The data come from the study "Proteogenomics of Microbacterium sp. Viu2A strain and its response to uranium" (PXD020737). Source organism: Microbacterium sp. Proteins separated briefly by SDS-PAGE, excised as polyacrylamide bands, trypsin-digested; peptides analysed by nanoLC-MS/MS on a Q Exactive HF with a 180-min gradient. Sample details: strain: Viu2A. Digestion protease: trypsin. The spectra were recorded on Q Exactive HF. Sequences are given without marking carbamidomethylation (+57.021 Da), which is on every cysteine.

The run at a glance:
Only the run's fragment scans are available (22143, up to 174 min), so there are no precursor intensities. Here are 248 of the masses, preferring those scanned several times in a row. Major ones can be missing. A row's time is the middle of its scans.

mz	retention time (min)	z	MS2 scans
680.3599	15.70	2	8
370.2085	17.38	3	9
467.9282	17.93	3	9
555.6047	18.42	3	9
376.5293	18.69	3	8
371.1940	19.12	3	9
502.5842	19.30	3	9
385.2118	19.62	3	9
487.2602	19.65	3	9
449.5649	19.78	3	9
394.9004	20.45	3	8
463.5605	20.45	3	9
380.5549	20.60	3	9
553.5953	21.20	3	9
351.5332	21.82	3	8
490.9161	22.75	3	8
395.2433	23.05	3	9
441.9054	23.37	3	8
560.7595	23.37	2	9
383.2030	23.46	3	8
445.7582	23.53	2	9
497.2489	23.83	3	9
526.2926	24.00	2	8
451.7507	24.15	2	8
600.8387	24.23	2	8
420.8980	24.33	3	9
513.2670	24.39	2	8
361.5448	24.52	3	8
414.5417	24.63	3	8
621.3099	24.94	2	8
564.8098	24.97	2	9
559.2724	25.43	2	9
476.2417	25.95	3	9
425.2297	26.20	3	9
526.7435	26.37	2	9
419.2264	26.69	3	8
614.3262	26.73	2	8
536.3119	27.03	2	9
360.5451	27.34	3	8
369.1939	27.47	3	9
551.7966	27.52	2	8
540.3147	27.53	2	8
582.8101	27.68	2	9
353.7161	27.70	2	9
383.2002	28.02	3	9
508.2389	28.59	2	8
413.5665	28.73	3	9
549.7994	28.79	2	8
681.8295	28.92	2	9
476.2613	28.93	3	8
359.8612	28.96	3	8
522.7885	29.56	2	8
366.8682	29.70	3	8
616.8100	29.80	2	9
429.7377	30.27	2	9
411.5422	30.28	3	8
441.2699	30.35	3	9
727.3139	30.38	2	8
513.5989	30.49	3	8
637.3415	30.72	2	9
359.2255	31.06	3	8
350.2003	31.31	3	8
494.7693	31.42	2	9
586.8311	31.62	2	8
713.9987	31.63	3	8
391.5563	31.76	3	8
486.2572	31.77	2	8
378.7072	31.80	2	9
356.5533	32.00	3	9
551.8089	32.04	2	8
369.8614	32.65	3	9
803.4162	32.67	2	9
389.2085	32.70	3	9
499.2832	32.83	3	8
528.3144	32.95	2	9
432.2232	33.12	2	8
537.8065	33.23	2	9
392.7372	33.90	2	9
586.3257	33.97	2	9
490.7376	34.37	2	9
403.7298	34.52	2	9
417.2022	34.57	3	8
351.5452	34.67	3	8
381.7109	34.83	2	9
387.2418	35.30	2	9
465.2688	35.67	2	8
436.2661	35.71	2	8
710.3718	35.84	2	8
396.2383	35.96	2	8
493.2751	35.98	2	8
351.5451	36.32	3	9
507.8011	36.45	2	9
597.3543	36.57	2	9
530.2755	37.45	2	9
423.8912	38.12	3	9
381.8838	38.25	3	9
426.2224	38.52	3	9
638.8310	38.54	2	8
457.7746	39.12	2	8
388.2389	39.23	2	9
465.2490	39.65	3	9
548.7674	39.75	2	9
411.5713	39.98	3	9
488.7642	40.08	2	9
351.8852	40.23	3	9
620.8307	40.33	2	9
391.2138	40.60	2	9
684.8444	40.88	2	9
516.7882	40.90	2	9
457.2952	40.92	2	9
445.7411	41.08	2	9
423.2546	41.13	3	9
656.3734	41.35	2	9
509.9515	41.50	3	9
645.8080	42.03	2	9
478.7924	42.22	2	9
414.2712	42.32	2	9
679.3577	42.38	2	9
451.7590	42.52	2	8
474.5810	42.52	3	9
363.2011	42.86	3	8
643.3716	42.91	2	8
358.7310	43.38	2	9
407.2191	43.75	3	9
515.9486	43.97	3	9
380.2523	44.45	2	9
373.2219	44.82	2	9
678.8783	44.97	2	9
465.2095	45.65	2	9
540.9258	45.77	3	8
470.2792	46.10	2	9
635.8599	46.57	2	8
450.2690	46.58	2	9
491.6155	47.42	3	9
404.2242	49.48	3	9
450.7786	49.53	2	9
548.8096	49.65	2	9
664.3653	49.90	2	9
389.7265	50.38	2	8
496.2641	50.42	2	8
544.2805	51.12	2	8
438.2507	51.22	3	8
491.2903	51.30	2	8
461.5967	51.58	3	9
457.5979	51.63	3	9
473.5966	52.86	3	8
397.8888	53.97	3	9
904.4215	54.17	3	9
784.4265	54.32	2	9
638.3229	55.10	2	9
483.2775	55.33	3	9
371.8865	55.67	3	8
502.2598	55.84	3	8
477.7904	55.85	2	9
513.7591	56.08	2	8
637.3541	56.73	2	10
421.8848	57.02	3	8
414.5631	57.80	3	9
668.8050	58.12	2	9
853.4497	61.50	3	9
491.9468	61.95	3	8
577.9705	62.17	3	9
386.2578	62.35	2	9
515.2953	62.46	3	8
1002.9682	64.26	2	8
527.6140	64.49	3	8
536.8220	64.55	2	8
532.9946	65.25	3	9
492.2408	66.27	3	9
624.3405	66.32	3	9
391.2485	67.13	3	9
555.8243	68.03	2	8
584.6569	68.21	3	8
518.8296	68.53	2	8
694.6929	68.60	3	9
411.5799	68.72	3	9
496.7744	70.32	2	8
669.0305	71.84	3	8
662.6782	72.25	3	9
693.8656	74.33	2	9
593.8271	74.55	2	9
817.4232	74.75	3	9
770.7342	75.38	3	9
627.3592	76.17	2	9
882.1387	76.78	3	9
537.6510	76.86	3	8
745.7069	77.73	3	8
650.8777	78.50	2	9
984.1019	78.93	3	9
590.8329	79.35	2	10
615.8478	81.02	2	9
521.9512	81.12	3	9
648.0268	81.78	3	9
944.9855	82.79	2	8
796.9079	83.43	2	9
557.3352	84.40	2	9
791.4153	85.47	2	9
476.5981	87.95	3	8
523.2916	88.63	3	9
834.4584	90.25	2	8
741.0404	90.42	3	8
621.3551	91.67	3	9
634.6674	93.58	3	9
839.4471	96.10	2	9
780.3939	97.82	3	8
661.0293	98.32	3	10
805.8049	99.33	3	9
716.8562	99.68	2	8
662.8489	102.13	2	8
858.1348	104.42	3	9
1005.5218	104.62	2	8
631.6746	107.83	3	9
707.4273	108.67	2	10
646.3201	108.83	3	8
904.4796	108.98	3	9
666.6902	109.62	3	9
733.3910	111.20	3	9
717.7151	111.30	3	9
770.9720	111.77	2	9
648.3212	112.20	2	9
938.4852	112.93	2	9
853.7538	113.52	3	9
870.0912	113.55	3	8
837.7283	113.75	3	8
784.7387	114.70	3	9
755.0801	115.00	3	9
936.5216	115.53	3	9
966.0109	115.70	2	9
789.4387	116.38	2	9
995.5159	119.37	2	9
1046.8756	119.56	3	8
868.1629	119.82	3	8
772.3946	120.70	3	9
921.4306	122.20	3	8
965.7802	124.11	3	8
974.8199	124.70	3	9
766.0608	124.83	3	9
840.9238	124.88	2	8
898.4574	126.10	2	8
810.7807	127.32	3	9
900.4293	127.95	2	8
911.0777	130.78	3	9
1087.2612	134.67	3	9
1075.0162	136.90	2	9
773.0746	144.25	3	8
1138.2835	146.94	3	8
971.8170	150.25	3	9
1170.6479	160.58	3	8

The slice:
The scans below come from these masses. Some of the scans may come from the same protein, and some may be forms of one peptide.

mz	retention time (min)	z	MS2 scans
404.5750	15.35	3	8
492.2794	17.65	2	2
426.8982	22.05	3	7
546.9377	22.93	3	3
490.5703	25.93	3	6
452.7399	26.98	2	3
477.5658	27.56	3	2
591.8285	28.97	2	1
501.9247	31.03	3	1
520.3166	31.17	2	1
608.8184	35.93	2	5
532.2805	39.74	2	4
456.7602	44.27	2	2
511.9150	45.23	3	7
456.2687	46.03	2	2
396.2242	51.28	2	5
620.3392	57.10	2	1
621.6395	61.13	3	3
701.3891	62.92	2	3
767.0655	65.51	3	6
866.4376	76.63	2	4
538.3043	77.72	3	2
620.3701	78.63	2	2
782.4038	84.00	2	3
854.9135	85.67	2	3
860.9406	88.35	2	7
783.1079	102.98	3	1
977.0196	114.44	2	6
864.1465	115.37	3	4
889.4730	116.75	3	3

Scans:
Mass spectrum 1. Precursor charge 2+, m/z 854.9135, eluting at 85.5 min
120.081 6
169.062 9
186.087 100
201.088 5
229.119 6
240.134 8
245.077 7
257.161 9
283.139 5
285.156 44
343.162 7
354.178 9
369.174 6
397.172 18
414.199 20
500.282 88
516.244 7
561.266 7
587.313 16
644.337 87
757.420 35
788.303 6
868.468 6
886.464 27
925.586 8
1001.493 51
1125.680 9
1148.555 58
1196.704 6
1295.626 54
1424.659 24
Explained peaks: y6 (500.282), y7 +S (587.313), y8 +G (644.337), y9 +I (757.420), y10 +E (886.464), y11 +D (1001.493), y12 +F (1148.555), y13 +F (1295.626), y14 +E (1424.659), b2 +AN (186.087), b3 +V (285.156), b4 +E (414.199), b5 +F (561.266), b2-NH3 (169.062), b4-NH3 (397.172), a3 (257.161), int VE (229.119), int DE (245.077), int PGGA (283.139), int NVE (343.162), int PGGAA (354.178), F immonium (120.081)
Interpretation: ANVEFFDEIGSPGGAAK
Confidence: secure, 99%

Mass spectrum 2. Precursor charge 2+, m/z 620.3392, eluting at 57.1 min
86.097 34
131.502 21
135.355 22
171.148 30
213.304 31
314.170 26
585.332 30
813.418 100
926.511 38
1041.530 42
Explained peaks: y5 (585.332), y8 +GGN (813.418), y9 +L (926.511), y10 +D (1041.530), b3 +VVD (314.170), a2 (171.148), L/I immonium (86.097)
Interpretation: VVDLGGNPEALR
Confidence: probable, 90%

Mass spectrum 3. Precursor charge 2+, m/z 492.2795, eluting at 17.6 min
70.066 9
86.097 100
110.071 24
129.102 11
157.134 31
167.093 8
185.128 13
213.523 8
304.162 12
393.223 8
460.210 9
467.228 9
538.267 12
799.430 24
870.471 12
Explained peaks: y7 (799.430), y8 +A (870.471), b2 +IA (185.128), b5 +SEH (538.267), y1-H2O (129.102), a2 (157.134), int SEHL (467.228), L/I immonium (86.097), H immonium (110.071)
Interpretation: IASEHLVSK
Confidence: probable, 90%

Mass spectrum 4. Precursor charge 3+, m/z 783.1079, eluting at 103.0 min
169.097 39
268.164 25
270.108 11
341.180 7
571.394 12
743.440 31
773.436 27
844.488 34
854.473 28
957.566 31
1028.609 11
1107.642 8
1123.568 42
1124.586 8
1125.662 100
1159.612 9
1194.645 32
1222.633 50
Explained peaks: y5 (571.394), y7 +GD (743.440), y8 +T (844.488), y9 +L (957.566), y10 +A (1028.609), y11 +P (1125.662), b8 (854.473), b11 +PDG (1123.568), b12 +V (1222.633), y11-H2O (1107.642), a12 (1194.645), int PA (169.097), int VPA (268.164), int PDG (270.108)
Interpretation: TTPVRDALPDGVPALTGDVLAIR
Confidence: probable, 90%

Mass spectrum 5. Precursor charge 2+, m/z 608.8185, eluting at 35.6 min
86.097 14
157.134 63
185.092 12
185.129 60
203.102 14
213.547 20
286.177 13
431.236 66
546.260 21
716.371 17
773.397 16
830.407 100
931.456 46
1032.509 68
Explained peaks: y5 (431.236), y6 +D (546.260), y8 +GL (716.371), y9 +G (773.397), y10 +G (830.407), y11 +T (931.456), y12 +T (1032.509), b2 +AI (185.129), b3 +T (286.177), a2 (157.134), int TT-H2O (185.092), int TT (203.102), L/I immonium (86.097)
Interpretation: AITTGGGLDGAAGR
Confidence: secure, 99%

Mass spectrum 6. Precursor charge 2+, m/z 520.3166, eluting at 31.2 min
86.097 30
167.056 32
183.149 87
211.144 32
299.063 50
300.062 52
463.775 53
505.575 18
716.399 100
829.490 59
Explained peaks: y6 (716.399), y7 +I (829.490), y8^2 +P (463.775), b2 +LP (211.144), a2 (183.149), L/I immonium (86.097)
Interpretation: LPIGENIRK
Confidence: probable, 90%

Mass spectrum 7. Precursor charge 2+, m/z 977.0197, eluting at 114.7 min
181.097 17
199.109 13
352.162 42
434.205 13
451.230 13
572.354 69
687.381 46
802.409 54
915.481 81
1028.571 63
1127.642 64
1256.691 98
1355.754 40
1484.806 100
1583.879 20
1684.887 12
Explained peaks: y5 (572.354), y6 +D (687.381), y7 +D (802.409), y8 +L (915.481), y9 +L (1028.571), y10 +V (1127.642), y11 +E (1256.691), y12 +V (1355.754), y13 +E (1484.806), y14 +V (1583.879), y15 +T (1684.887), b4-H2O (352.162), b5-H2O (451.230), int PT-H2O (181.097), int PT (199.109)
Interpretation: GNPTVEVEVLLDDGIVQR
Confidence: secure, 99%

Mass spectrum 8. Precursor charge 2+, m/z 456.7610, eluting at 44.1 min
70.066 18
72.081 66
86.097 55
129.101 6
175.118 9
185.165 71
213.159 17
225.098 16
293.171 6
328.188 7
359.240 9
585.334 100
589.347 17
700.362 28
Explained peaks: y1 +R (175.118), y3 +LA (359.240), y5 +PE (585.334), y5^2 (293.171), y6 +D (700.362), b2 +VL (213.159), b3 +D (328.188), a2 (185.165), P immonium (70.066), V immonium (72.081), L/I immonium (86.097)
Interpretation: VLDPELAR
Confidence: secure, 99%

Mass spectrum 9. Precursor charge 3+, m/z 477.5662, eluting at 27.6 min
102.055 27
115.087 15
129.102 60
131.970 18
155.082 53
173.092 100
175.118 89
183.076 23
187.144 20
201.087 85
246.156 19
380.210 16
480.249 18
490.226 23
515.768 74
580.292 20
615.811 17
Explained peaks: y1 +R (175.118), y6^2 (380.210), y8^2 +AE (480.249), y9^2 +A (515.768), y10^2 +E (580.292), y11^2 +A (615.811), b2 +EA (201.087), b2-H2O (183.076), a1 (102.055), a2 (173.092)
Interpretation: EAAEAAEAERIDR
Confidence: secure, 99%

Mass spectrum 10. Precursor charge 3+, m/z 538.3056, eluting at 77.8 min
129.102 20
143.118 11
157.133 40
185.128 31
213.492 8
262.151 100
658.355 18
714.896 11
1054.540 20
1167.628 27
Explained peaks: y2 +SR (262.151), y12^2 (658.355), y13^2 +I (714.896), b2 +AL (185.128), a2 (157.133)
Interpretation: ALIEAVGAREILDSR
Confidence: uncertain, 60%

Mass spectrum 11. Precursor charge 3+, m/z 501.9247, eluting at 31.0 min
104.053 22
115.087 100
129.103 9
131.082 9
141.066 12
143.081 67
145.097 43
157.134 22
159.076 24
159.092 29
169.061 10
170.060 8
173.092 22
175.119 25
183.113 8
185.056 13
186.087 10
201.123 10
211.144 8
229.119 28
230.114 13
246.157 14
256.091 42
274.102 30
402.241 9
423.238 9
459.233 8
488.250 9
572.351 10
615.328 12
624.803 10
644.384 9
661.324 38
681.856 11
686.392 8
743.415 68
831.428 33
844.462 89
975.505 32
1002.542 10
Explained peaks: y5 (572.351), y6 +N (686.392), y7 +G (743.415), y8 +T (844.462), y9 +M (975.505), y9^2 (488.250), y12^2 +DSA (624.803), b2 +AA (143.081), y1-H2O (129.103), a2 (115.087), int SA-CO (131.082), int SA-H2O (141.066), int SA (159.076), int NA (186.087), int LD-CO (201.123), int LD (229.119), int DSA-H2O (256.091), int DSA (274.102), M immonium (104.053)
Interpretation: AALDSAMTGNAPTRK
Confidence: secure, 99%

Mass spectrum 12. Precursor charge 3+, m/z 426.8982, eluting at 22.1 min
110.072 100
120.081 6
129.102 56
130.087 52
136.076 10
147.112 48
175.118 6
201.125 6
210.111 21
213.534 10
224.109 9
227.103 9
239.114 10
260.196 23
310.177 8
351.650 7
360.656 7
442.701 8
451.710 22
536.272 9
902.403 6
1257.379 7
Explained peaks: y1 +K (147.112), y2 +L (260.196), b2 +HT (239.114), b4^2 +AH (224.109), b7^2 +DGT (360.656), y1-H2O (129.102), y1-NH3 (130.087), b7-H2O^2 (351.650), b9-H2O (902.403), b9-H2O^2 (451.710), int TV (201.125), H immonium (110.072)
Interpretation: HTAHDGTVTVLK
Confidence: probable, 90%

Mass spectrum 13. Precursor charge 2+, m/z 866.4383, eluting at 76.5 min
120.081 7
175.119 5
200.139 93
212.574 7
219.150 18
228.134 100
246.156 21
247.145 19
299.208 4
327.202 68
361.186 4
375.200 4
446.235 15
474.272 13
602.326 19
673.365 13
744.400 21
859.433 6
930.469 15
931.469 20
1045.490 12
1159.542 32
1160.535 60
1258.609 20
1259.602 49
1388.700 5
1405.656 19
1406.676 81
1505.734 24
Explained peaks: y1 +R (175.119), y2 +A (246.156), y3 +E (375.200), y4 +A (446.235), y6 +GV (602.326), y7 +A (673.365), y8 +A (744.400), y9 +D (859.433), y10 +A (930.469), y11 +D (1045.490), y12 +N (1159.542), y13 +V (1258.609), y14 +F (1405.656), b2 +NI (228.134), b3 +V (327.202), b4 +F (474.272), a2 (200.139), a3 (299.208), int VF-CO (219.150), int VF (247.145), int FVN (361.186), F immonium (120.081)
Interpretation: NIVFVNDADAAGVAEAR
Confidence: secure, 99%

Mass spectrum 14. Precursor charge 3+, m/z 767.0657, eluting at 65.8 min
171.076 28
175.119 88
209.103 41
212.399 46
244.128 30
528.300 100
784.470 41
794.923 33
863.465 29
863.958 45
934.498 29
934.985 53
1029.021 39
Explained peaks: y1 +R (175.119), y8 (784.470), y10^2 +DR (528.300), y15^2 (794.923), y16^2 +H (863.465), y18^2 +AA (934.498), b3 +AAT (244.128), int AH (209.103)
Interpretation: AATSTAAHAFSLDDRGAITPGLR
Confidence: probable, 90%

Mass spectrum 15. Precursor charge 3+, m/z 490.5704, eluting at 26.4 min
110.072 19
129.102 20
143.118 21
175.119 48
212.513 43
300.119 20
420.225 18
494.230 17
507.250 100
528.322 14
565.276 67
Explained peaks: y1 +R (175.119), y4 +SSA (420.225), y5 +S (507.250), b5 (494.230), b6 +A (565.276), int PSD (300.119), H immonium (110.072)
Interpretation: AGHDLAPSDVSSSAR
Confidence: probable, 90%

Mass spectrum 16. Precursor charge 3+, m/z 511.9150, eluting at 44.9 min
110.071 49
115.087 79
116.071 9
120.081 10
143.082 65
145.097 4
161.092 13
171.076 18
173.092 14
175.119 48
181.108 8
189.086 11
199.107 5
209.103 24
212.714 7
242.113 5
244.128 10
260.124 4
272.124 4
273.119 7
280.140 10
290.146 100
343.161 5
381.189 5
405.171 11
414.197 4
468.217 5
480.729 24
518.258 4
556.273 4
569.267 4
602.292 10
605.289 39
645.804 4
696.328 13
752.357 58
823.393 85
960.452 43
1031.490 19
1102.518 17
Relative to scan 14, this peptide measures about 765.45 Da lighter. Recurring here: that scan's b3 and y1. Moved by the same mass, divided by the ion's charge: that scan's y16^2 to 480.729 (y8^2 here).
Explained peaks: y1 +R (175.119), y2 +D (290.146), y3 +D (405.171), y4 +L (518.258), y5 +S (605.289), y6 +F (752.357), y7 +A (823.393), y8 +H (960.452), y8^2 (480.729), y9 +A (1031.490), y10 +A (1102.518), y11^2 +T (602.292), y12^2 +S (645.804), y13^2 +T (696.328), b2 +AA (143.082), b3 +T (244.128), y2-NH3 (273.119), b5-H2O (414.197), b7-H2O (556.273), a2 (115.087), int AT-CO (145.097), int TS-CO (161.092), int TS-H2O (171.076), int AT (173.092), int AH-CO (181.108), int TS (189.086), int AH (209.103), int ATS-H2O (242.113), int ATS (260.124), int AAH (280.140), int TAAH (381.189), H immonium (110.071), F immonium (120.081)
Interpretation: AATSTAAHAFSLDDR
Confidence: secure, 99%

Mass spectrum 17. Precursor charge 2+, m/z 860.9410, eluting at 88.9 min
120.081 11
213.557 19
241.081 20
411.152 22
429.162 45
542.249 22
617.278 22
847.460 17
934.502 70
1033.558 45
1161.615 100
Explained peaks: y8 (847.460), y9 +S (934.502), y10 +V (1033.558), y12 +GA (1161.615), b6 (617.278), b2-H2O (241.081), b4-H2O (429.162), b5-H2O (542.249)
Interpretation: (+42.01)-TDSTLGAVSATAITNTR
Confidence: probable, 90%

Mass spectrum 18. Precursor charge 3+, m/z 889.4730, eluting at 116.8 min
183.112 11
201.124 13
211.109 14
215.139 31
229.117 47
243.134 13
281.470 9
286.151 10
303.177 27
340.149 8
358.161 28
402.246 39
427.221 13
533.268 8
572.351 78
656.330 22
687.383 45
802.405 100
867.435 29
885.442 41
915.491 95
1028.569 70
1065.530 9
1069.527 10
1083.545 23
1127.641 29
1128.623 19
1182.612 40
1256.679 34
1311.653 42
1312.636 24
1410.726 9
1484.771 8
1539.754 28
Relative to scan 7, this peptide measures about 713.37 Da heavier. Shared peaks include scan 7's y5, y6, y7, y8, y9, y10 and y11.
Explained peaks: y2 +QR (303.177), y3 +V (402.246), y5 +GI (572.351), y6 +D (687.383), y7 +D (802.405), y8 +L (915.491), y9 +L (1028.569), y10 +V (1127.641), y11 +E (1256.679), b2 +EI (243.134), b8 (885.442), b10 +PT (1083.545), b11 +V (1182.612), b12 +E (1311.653), b12^2 (656.330), b13 +V (1410.726), b14 +E (1539.754), y2-NH3 (286.151), b8-H2O (867.435), b10-H2O (1065.530), b10-H2O^2 (533.268), a2 (215.139), int TV-H2O (183.112), int TV (201.124), int LD (229.117), int EVE-H2O (340.149), int EVE (358.161), int PTVE (427.221)
Interpretation: EILDSRGNPTVEVEVLLDDGIVQR
Confidence: probable, 95%

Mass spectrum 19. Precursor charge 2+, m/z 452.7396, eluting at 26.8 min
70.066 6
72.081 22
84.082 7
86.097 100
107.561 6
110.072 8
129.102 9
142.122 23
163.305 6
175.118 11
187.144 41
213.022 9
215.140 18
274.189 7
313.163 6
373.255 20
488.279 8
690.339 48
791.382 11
Explained peaks: y1 +R (175.118), y2 +V (274.189), y3 +V (373.255), y4 +D (488.279), y6 +SD (690.339), y7 +T (791.382), b2 +LT (215.140), a2 (187.144), V immonium (72.081), L/I immonium (86.097)
Interpretation: LTSDDVVR
Confidence: secure, 99%

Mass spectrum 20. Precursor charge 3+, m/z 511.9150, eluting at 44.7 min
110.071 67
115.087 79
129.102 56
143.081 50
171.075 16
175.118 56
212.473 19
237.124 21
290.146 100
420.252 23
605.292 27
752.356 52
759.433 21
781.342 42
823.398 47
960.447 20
Same precursor as scan 16 and at about the same time. The peaks in common include that scan's b2, y1, y2, y5, y6, y7 and y8.
Explained peaks: y1 +R (175.118), y2 +D (290.146), y5 +SLD (605.292), y6 +F (752.356), y7 +A (823.398), y8 +H (960.447), b2 +AA (143.081), a2 (115.087), H immonium (110.071)
Interpretation: AATSTAAHAFSLDDR
Confidence: secure, 99%

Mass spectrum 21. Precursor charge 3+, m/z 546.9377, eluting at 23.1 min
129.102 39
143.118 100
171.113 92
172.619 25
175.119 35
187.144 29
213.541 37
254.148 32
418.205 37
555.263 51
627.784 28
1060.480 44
Explained peaks: y1 +R (175.119), y3 +NE (418.205), y4 +H (555.263), y8 (1060.480), y10^2 +GH (627.784), b2 +VA (171.113), b3-H2O (254.148), a2 (143.118)
Interpretation: VATLGHDDFKHNER
Confidence: probable, 90%

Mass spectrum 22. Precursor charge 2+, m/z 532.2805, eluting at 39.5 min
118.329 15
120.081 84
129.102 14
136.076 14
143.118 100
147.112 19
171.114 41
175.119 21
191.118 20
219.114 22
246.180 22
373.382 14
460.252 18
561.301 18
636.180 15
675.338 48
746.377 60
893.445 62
Explained peaks: y1 +R (175.119), y4 +AVD (460.252), y5 +T (561.301), y7 +AN (746.377), y8 +F (893.445), b2 +AV (171.114), b7 (675.338), a2 (143.118), int FA-CO (191.118), int FA (219.114), F immonium (120.081)
Interpretation: AVFANTAVDR
Confidence: secure, 99%

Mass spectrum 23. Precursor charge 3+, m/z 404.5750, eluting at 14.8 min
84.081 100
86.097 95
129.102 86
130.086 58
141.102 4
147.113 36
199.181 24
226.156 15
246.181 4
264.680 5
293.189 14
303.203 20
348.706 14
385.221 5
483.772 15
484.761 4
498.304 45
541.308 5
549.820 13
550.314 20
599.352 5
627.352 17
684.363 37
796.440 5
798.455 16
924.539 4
Explained peaks: y1 +K (147.113), y2 +V (246.181), y3 +G (303.203), y5^2 +PK (264.680), y6^2 +G (293.189), y10^2 (549.820), b4 (498.304), b5 +E (627.352), b6 +G (684.363), b9^2 +PKG (483.772), y1-H2O (129.102), y1-NH3 (130.086), y7-H2O^2 (348.706), y9-NH3^2 (484.761), y10-NH3^2 (541.308), a2 (199.181), a5 (599.352), int PK (226.156), int IRD (385.221), K-NH3 immonium (84.081), L/I immonium (86.097)
Interpretation: IIRDEGPKGVK
Confidence: secure, 99%

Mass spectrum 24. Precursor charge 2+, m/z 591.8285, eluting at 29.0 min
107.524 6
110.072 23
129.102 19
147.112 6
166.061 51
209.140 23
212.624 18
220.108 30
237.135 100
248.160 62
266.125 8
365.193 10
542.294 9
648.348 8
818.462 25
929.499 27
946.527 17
Explained peaks: y1 +K (147.112), y2 +T (248.160), y8 (818.462), y9 +Q (946.527), y10^2 +H (542.294), b2 +VH (237.135), b3 +Q (365.193), y1-H2O (129.102), y9-NH3 (929.499), a2 (209.140), int HQ (266.125), H immonium (110.072)
Interpretation: VHQGLATLDTK
Confidence: secure, 99%

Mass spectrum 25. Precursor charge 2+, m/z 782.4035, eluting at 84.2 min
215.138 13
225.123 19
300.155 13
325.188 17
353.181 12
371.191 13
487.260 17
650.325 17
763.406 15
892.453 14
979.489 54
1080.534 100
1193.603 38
Explained peaks: y5 (487.260), y6 +Y (650.325), y7 +L (763.406), y8 +E (892.453), y9 +S (979.489), y10 +T (1080.534), y11 +L (1193.603), b3 +ELG (300.155), b4 +A (371.191), b2-H2O (225.123), b4-H2O (353.181), a2 (215.138)
Interpretation: ELGALTSELYGASPR
Confidence: secure, 99%

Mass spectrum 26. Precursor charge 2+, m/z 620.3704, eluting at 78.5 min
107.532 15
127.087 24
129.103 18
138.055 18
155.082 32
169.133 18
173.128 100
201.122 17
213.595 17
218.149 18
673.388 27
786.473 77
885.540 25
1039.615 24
Explained peaks: y2 +AK (218.149), y6 (673.388), y7 +L (786.473), y8 +V (885.540), y10 +GP (1039.615), b2 +SI (201.122), y1-H2O (129.103), a2 (173.128), int GP-CO (127.087), int GP (155.082)
Interpretation: SIGPVLDQVIAK
Confidence: probable, 90%

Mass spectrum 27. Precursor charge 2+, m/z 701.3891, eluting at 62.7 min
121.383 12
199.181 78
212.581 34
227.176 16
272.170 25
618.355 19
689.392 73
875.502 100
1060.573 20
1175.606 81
Explained peaks: y6 (618.355), y7 +A (689.392), y9 +SV (875.502), y11 +NA (1060.573), y12 +D (1175.606), b2 +II (227.176), a2 (199.181)
Interpretation: IIDNASVAAASLTR
Confidence: probable, 90%

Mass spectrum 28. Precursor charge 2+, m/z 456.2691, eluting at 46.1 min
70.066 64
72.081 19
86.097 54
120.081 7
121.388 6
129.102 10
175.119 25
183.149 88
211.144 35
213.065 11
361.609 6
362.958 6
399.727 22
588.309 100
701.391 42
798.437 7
Against scan 6, this peptide measures about 128.10 Da lighter. Recurring here: that scan's b2. Moved by the same mass, divided by the ion's charge: that scan's y6 to 588.309 (y5 here), y7 to 701.391 (y6 here), y8^2 to 399.727 (y7^2 here).
Explained peaks: y1 +R (175.119), y5 (588.309), y6 +I (701.391), y7^2 +P (399.727), b2 +LP (211.144), a2 (183.149), P immonium (70.066), L/I immonium (86.097)
Interpretation: LPIGENIR
Confidence: secure, 99%

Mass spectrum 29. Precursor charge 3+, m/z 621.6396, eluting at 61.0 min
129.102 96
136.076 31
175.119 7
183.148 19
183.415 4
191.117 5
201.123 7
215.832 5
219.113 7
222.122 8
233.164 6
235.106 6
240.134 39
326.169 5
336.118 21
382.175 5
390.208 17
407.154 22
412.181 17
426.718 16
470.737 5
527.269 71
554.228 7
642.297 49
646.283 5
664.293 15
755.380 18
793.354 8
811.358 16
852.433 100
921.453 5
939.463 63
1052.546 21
Explained peaks: y1 +R (175.119), y3 +TN (390.208), y4 +H (527.269), y5 +D (642.297), y6 +I (755.380), y7 +P (852.433), y7^2 (426.718), y8 +S (939.463), y9 +L (1052.546), b6 (664.293), b7 +F (811.358), y8-H2O (921.453), b2-H2O (240.134), b4-H2O (412.181), b6-H2O (646.283), b7-H2O (793.354), int AF-CO (191.117), int LS (201.123), int AF (219.113), int YA (235.106), int PID (326.169), int GDY (336.118), int YAF (382.175), int GDYA (407.154), Y immonium (136.076)
Interpretation: EKGDYAFLSPIDHTNR
Confidence: secure, 99%

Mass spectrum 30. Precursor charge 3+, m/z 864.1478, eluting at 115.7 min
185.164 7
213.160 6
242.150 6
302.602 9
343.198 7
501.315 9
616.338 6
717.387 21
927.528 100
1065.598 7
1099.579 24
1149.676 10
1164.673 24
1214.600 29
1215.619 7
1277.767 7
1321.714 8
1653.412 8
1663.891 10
Explained peaks: y5 (501.315), y6 +D (616.338), y7 +T (717.387), y9 +PL (927.528), y11 +GD (1099.579), y12 +D (1214.600), b3 +GAI (242.150), b4 +T (343.198), b11 (1065.598), b12 +V (1164.673), b13 +L (1277.767), b17 (1663.891), int LV-CO (185.164), int LV (213.160)
Interpretation: GAITPGLRADLVLVDGDPLTDIAAAR
Confidence: probable, 90%

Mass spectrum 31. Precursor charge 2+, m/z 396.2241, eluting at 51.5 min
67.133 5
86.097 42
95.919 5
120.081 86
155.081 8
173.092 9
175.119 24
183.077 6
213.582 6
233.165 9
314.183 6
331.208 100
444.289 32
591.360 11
Explained peaks: y1 +R (175.119), y3 +GV (331.208), y4 +L (444.289), y5 +F (591.360), y3-NH3 (314.183), b2-H2O (183.077), a2 (173.092), L/I immonium (86.097), F immonium (120.081)
Interpretation: EAFLGVR
Confidence: secure, 99%

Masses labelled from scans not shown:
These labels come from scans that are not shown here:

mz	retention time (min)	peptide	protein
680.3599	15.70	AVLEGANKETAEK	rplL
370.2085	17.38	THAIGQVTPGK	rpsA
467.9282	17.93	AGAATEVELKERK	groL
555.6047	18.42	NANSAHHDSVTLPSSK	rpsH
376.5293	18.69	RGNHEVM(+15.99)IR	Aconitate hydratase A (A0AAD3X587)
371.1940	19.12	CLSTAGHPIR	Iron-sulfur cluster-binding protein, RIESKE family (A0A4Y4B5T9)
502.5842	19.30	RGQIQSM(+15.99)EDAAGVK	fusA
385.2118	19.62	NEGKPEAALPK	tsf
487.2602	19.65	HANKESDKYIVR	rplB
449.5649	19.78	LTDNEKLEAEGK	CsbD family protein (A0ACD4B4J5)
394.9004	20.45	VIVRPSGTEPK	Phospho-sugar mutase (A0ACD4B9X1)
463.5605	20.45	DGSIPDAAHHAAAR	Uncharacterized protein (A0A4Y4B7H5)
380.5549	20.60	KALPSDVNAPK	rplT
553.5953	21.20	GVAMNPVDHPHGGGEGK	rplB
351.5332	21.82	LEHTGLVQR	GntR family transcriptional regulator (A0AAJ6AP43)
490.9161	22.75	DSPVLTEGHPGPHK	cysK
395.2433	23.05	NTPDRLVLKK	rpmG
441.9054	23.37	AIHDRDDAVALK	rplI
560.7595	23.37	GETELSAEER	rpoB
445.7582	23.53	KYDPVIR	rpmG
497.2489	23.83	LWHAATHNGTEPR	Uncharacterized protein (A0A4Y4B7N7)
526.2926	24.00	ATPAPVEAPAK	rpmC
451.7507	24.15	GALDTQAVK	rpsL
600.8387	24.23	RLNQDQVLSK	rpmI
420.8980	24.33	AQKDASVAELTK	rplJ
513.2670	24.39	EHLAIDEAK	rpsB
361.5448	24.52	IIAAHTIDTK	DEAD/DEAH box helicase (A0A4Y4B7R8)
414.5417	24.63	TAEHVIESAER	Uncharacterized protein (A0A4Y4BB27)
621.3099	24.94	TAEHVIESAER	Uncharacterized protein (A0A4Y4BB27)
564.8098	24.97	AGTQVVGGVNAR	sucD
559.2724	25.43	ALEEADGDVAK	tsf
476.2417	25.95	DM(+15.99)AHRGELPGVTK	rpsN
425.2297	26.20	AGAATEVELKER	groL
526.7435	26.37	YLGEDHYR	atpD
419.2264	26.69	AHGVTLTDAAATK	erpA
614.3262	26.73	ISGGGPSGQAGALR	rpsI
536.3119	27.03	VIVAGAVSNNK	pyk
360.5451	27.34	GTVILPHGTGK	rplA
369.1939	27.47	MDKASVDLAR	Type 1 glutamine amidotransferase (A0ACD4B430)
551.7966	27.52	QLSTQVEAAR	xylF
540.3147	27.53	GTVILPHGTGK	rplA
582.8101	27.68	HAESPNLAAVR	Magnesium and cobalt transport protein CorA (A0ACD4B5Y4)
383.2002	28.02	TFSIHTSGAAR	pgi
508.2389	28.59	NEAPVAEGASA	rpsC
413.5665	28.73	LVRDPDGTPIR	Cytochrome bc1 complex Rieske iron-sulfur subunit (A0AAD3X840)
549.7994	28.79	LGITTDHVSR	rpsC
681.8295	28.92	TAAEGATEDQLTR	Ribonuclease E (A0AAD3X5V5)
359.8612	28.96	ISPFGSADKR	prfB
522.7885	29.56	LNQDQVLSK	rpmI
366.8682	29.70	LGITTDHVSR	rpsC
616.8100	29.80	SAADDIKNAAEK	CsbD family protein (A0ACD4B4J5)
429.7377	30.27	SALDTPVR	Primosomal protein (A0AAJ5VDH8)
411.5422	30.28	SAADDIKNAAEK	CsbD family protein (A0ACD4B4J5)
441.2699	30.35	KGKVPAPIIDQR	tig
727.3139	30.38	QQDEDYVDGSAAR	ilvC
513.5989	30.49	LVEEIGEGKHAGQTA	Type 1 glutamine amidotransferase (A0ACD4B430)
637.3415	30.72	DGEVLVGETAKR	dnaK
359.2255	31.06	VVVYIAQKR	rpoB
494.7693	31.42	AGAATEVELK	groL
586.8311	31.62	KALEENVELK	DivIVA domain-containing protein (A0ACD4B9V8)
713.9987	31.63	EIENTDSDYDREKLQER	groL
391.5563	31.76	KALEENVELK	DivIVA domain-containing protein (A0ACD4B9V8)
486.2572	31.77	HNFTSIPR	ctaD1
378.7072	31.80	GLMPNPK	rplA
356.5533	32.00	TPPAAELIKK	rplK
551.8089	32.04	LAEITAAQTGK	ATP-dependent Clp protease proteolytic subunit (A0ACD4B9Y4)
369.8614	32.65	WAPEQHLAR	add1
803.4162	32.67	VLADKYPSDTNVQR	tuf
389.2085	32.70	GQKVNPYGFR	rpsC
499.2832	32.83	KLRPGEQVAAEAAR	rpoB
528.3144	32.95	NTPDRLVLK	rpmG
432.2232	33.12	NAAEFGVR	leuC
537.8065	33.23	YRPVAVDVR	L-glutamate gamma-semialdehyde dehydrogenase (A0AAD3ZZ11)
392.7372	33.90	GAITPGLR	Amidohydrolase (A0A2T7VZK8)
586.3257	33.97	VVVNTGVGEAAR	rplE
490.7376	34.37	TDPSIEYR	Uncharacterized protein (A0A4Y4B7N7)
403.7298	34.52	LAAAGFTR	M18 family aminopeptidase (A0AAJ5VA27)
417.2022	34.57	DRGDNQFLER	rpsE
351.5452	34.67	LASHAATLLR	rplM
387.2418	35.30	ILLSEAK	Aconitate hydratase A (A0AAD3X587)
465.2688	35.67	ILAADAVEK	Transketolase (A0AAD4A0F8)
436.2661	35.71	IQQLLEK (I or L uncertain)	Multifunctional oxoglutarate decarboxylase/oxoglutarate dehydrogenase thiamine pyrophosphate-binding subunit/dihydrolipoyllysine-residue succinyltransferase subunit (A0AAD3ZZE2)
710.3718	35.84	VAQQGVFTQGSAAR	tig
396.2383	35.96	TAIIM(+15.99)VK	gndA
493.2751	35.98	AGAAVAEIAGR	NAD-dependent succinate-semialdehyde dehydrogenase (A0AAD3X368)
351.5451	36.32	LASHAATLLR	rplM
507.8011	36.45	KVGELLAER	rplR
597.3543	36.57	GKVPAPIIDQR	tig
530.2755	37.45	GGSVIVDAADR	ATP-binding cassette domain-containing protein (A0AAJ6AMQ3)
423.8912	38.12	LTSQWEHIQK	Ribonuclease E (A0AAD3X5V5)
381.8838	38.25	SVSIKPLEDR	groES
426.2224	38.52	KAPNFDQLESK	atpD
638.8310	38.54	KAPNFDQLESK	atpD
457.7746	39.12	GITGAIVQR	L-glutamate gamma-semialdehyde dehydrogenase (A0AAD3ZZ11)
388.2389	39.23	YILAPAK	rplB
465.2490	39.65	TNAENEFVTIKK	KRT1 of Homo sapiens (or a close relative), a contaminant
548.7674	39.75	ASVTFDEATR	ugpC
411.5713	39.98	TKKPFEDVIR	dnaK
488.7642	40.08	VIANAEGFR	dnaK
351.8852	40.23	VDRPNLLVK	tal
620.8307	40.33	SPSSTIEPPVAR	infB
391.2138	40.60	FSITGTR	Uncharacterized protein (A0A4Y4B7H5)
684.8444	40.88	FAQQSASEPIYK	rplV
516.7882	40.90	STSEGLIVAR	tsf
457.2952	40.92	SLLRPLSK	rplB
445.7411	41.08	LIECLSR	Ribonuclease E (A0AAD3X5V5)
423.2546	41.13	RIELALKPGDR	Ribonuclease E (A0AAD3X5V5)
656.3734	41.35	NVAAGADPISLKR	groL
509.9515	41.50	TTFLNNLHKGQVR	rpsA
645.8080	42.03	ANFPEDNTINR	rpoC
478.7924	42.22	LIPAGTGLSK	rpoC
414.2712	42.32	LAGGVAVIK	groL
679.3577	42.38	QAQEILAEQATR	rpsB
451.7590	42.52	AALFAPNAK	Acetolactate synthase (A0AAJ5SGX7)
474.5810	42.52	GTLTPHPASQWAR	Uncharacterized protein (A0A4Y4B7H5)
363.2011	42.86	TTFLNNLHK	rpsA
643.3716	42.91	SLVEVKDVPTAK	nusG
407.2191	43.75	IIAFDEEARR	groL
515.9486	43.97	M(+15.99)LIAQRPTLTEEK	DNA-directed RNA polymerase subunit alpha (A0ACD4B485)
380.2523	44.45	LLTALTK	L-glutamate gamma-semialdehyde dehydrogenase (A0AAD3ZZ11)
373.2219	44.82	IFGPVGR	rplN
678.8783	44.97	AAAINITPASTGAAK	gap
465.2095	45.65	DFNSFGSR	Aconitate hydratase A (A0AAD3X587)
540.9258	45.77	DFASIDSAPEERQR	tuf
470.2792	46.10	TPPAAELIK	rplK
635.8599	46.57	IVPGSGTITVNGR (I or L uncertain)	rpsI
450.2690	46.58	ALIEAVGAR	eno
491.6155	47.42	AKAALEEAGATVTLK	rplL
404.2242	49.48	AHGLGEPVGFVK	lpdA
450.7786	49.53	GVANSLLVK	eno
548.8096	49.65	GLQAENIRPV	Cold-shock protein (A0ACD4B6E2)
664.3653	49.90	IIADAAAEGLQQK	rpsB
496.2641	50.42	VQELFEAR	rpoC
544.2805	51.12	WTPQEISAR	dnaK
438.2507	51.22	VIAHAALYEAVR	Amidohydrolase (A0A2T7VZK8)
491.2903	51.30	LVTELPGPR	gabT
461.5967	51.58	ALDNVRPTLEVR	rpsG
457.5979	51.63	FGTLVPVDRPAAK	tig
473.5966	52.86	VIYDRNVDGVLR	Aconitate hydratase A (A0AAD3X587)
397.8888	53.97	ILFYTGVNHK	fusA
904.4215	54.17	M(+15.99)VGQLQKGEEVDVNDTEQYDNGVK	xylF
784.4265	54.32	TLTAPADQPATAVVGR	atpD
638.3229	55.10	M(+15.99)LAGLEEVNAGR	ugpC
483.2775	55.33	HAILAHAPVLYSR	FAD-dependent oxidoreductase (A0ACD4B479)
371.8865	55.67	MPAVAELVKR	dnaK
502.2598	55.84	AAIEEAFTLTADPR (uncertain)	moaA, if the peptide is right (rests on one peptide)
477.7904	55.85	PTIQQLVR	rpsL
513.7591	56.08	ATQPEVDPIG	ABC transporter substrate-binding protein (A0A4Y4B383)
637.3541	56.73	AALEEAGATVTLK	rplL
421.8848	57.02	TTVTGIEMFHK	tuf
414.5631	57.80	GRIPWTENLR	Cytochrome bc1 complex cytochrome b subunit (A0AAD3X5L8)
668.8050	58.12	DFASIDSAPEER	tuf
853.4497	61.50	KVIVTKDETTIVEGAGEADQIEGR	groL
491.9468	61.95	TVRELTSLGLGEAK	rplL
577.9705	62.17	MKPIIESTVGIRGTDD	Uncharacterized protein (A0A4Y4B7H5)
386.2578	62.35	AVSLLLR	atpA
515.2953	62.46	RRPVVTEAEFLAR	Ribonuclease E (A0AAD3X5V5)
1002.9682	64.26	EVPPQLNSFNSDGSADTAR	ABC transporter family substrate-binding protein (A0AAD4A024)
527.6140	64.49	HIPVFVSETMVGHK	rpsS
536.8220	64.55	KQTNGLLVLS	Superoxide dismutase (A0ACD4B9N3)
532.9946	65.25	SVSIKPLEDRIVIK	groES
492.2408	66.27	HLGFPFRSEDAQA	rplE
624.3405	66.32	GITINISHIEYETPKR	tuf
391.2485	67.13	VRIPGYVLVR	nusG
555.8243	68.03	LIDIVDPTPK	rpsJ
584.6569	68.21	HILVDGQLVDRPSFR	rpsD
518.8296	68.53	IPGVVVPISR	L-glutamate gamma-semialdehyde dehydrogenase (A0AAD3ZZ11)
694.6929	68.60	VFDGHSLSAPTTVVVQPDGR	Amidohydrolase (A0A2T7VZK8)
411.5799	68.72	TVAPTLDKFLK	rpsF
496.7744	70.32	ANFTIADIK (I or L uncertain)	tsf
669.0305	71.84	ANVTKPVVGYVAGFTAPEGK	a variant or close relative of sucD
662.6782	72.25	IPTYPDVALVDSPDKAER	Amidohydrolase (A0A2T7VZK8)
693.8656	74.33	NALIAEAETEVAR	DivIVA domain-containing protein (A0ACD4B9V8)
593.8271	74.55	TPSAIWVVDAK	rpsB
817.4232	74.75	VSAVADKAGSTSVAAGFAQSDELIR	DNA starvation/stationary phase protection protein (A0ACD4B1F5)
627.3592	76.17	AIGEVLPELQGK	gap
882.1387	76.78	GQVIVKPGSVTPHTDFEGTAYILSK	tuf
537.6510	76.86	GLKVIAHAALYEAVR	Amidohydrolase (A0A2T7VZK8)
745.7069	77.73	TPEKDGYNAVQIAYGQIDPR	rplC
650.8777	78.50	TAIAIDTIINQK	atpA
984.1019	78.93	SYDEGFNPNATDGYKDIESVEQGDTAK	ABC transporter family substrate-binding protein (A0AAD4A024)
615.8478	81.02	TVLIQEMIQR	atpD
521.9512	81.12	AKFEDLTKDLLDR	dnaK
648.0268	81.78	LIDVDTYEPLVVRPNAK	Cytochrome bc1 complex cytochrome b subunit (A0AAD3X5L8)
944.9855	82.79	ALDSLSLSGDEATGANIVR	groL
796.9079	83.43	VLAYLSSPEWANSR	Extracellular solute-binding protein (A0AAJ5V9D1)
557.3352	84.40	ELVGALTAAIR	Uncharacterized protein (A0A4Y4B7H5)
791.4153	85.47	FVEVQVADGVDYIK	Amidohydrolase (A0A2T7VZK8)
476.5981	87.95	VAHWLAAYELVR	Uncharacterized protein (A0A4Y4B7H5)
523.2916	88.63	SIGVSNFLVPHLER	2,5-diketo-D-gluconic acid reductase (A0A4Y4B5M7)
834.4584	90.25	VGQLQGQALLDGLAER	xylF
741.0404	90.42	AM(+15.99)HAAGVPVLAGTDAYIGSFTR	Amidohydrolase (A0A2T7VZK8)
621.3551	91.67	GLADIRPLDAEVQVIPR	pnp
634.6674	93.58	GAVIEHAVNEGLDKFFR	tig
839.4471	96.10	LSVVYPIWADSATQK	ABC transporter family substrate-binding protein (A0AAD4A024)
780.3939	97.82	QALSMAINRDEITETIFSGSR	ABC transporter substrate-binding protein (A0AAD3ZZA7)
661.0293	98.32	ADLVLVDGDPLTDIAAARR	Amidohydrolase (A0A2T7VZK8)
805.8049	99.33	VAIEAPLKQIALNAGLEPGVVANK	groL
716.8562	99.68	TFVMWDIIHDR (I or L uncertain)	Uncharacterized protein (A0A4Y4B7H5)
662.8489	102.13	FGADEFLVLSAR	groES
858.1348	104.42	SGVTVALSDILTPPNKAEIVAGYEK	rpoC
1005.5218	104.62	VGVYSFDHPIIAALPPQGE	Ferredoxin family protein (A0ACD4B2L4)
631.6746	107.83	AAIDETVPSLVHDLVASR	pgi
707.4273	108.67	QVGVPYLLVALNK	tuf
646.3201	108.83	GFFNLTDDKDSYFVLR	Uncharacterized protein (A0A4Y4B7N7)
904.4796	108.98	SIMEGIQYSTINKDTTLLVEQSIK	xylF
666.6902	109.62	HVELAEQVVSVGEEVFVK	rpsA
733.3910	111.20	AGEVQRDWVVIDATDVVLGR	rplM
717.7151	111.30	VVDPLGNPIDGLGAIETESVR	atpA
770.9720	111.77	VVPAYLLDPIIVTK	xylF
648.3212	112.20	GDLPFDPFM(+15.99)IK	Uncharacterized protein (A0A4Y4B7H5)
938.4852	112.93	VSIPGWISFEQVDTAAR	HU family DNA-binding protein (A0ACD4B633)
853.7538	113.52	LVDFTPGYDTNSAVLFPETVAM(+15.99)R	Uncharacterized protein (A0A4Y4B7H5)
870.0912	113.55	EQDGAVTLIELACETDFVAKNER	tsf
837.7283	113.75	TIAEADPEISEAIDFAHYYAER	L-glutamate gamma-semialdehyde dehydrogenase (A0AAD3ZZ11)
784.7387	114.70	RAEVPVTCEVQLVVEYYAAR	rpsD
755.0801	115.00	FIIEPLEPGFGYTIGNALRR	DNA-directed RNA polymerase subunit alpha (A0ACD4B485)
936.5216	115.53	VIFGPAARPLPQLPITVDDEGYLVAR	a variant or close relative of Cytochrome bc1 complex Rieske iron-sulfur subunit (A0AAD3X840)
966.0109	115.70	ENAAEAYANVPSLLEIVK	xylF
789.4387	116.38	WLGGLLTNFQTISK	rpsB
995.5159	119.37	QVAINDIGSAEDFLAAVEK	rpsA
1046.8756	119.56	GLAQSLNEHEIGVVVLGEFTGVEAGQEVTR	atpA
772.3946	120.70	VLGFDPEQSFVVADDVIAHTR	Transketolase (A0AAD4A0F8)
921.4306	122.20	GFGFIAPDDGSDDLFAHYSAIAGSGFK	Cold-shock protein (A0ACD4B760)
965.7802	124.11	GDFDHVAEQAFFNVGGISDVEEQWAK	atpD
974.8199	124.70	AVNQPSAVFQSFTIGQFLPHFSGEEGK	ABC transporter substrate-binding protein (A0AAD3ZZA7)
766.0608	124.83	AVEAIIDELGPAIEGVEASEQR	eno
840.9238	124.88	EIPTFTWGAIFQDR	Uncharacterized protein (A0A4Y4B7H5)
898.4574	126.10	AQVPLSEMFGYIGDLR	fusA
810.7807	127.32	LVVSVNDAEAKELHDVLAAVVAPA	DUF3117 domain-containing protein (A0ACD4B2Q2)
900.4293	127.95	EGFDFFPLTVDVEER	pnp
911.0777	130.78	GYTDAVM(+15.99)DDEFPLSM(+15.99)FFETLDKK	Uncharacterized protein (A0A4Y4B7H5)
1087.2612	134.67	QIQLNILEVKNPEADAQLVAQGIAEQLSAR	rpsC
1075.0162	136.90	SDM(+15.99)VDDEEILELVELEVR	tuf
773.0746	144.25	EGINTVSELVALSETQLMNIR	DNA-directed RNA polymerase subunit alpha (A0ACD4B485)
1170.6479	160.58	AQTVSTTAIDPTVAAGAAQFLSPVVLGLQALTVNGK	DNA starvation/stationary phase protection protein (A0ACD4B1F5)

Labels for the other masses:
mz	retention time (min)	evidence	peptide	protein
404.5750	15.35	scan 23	IIRDEGPKGVK	YajQ family cyclic di-GMP-binding protein (A0ACD4B4C5)
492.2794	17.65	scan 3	IASEHLVSK	glpX
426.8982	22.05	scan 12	HTAHDGTVTVLK	a variant or close relative of Isocitrate dehydrogenase [NADP] (A0A4Y4B897)
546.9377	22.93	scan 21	VATLGHDDFKHNER	Isocitrate dehydrogenase [NADP] (A0A4Y4B897)
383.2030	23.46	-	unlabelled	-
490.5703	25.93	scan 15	AGHDLAPSDVSSSAR	PhoH-like protein (A0A4Y4B337)
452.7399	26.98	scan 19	LTSDDVVR	PhoH-like protein (A0A4Y4B337)
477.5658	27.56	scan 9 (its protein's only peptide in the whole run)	EAAEAAEAERIDR	SbsA Ig-like domain-containing protein (A0A4Y4BA20) (rests on one peptide)
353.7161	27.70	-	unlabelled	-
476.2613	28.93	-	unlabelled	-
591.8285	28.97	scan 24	VHQGLATLDTK	Isocitrate dehydrogenase [NADP] (A0A4Y4B897)
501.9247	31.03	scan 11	AALDSAMTGNAPTRK	non-specific serine/threonine protein kinase (A0A4Y4B0H0)
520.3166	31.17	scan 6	LPIGENIRK	glpX
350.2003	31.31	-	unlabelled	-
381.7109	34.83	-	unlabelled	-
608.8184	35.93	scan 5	AITTGGGLDGAAGR	Sugar ABC transporter permease (A0A4Y4B4E5)
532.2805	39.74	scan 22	AVFANTAVDR	mtlD
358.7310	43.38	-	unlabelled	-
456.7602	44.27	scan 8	VLDPELAR	non-specific serine/threonine protein kinase (A0A4Y4B0H0)
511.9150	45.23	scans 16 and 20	AATSTAAHAFSLDDR	Amidohydrolase (A0A2T7VZK8)
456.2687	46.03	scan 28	LPIGENIR	glpX
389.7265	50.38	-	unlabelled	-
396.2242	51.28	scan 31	EAFLGVR	ilvE
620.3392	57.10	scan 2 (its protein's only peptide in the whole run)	VVDLGGNPEALR	Hydrolase (A0AAD3ZYS5) (rests on one peptide)
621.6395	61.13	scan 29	EKGDYAFLSPIDHTNR	aspA
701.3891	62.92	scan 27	IIDNASVAAASLTR	2-methylcitrate dehydratase (A0AAD3X4U6)
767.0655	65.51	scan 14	AATSTAAHAFSLDDRGAITPGLR	Amidohydrolase (A0A2T7VZK8)
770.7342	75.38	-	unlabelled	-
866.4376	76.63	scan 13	NIVFVNDADAAGVAEAR	ROK family protein (A0AAD3X4Z5)
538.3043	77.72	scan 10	ALIEAVGAREILDSR (uncertain)	eno, if the peptide is right
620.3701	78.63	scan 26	SIGPVLDQVIAK	rnj
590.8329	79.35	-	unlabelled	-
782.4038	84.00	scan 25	ELGALTSELYGASPR	non-specific serine/threonine protein kinase (A0A4Y4B0H0)
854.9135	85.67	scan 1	ANVEFFDEIGSPGGAAK	Ferredoxin family protein (A0ACD4B2L4)
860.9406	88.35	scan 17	(+42.01)-TDSTLGAVSATAITNTR	Amidohydrolase (A0A2T7VZK8)
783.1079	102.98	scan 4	TTPVRDALPDGVPALTGDVLAIR	murA
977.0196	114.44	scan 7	GNPTVEVEVLLDDGIVQR	eno
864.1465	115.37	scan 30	GAITPGLRADLVLVDGDPLTDIAAAR	Amidohydrolase (A0A2T7VZK8)
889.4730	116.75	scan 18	EILDSRGNPTVEVEVLLDDGIVQR	eno
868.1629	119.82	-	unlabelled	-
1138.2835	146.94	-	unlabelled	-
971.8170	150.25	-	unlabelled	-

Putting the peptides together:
- Scans 3, 6 and 28: 3 peptides of Class II fructose-bisphosphatase (glpX, A0ACD4B3B9, Microbacterium maritypicum). These scans cover residues 150-158 and 318-326 of its 328 residues.
- Scans 7 and 18: 2 peptides of Phosphopyruvate hydratase (eno, A0ACD4B373, Microbacterium maritypicum). These scans cover residues 11-34 of its 426 residues. Scan 10 may belong here too.
- Scans 8, 11 and 25: 3 peptides of non-specific serine/threonine protein kinase (MLI01_01260, A0A4Y4B0H0, Microbacterium maritypicum). These scans cover residues 42-49 and 274-303 of its 562 residues.
- Scans 12, 21 and 24: 3 peptides of Isocitrate dehydrogenase [NADP] (MLI01_13220, A0A4Y4B897, Microbacterium maritypicum) or of its close relatives.
- Scans 14, 16, 17, 20 and 30: 4 peptides of Amidohydrolase (DC432_14890, A0A2T7VZK8, Microbacterium testaceum). These scans cover residues 2-18 and 336-376 of its 388 residues.
- Scans 15 and 19: 2 peptides of PhoH-like protein (F6W70_09560, A0A4Y4B337, Microbacterium maritypicum). These scans cover residues 85-99 and 308-315 of its 370 residues.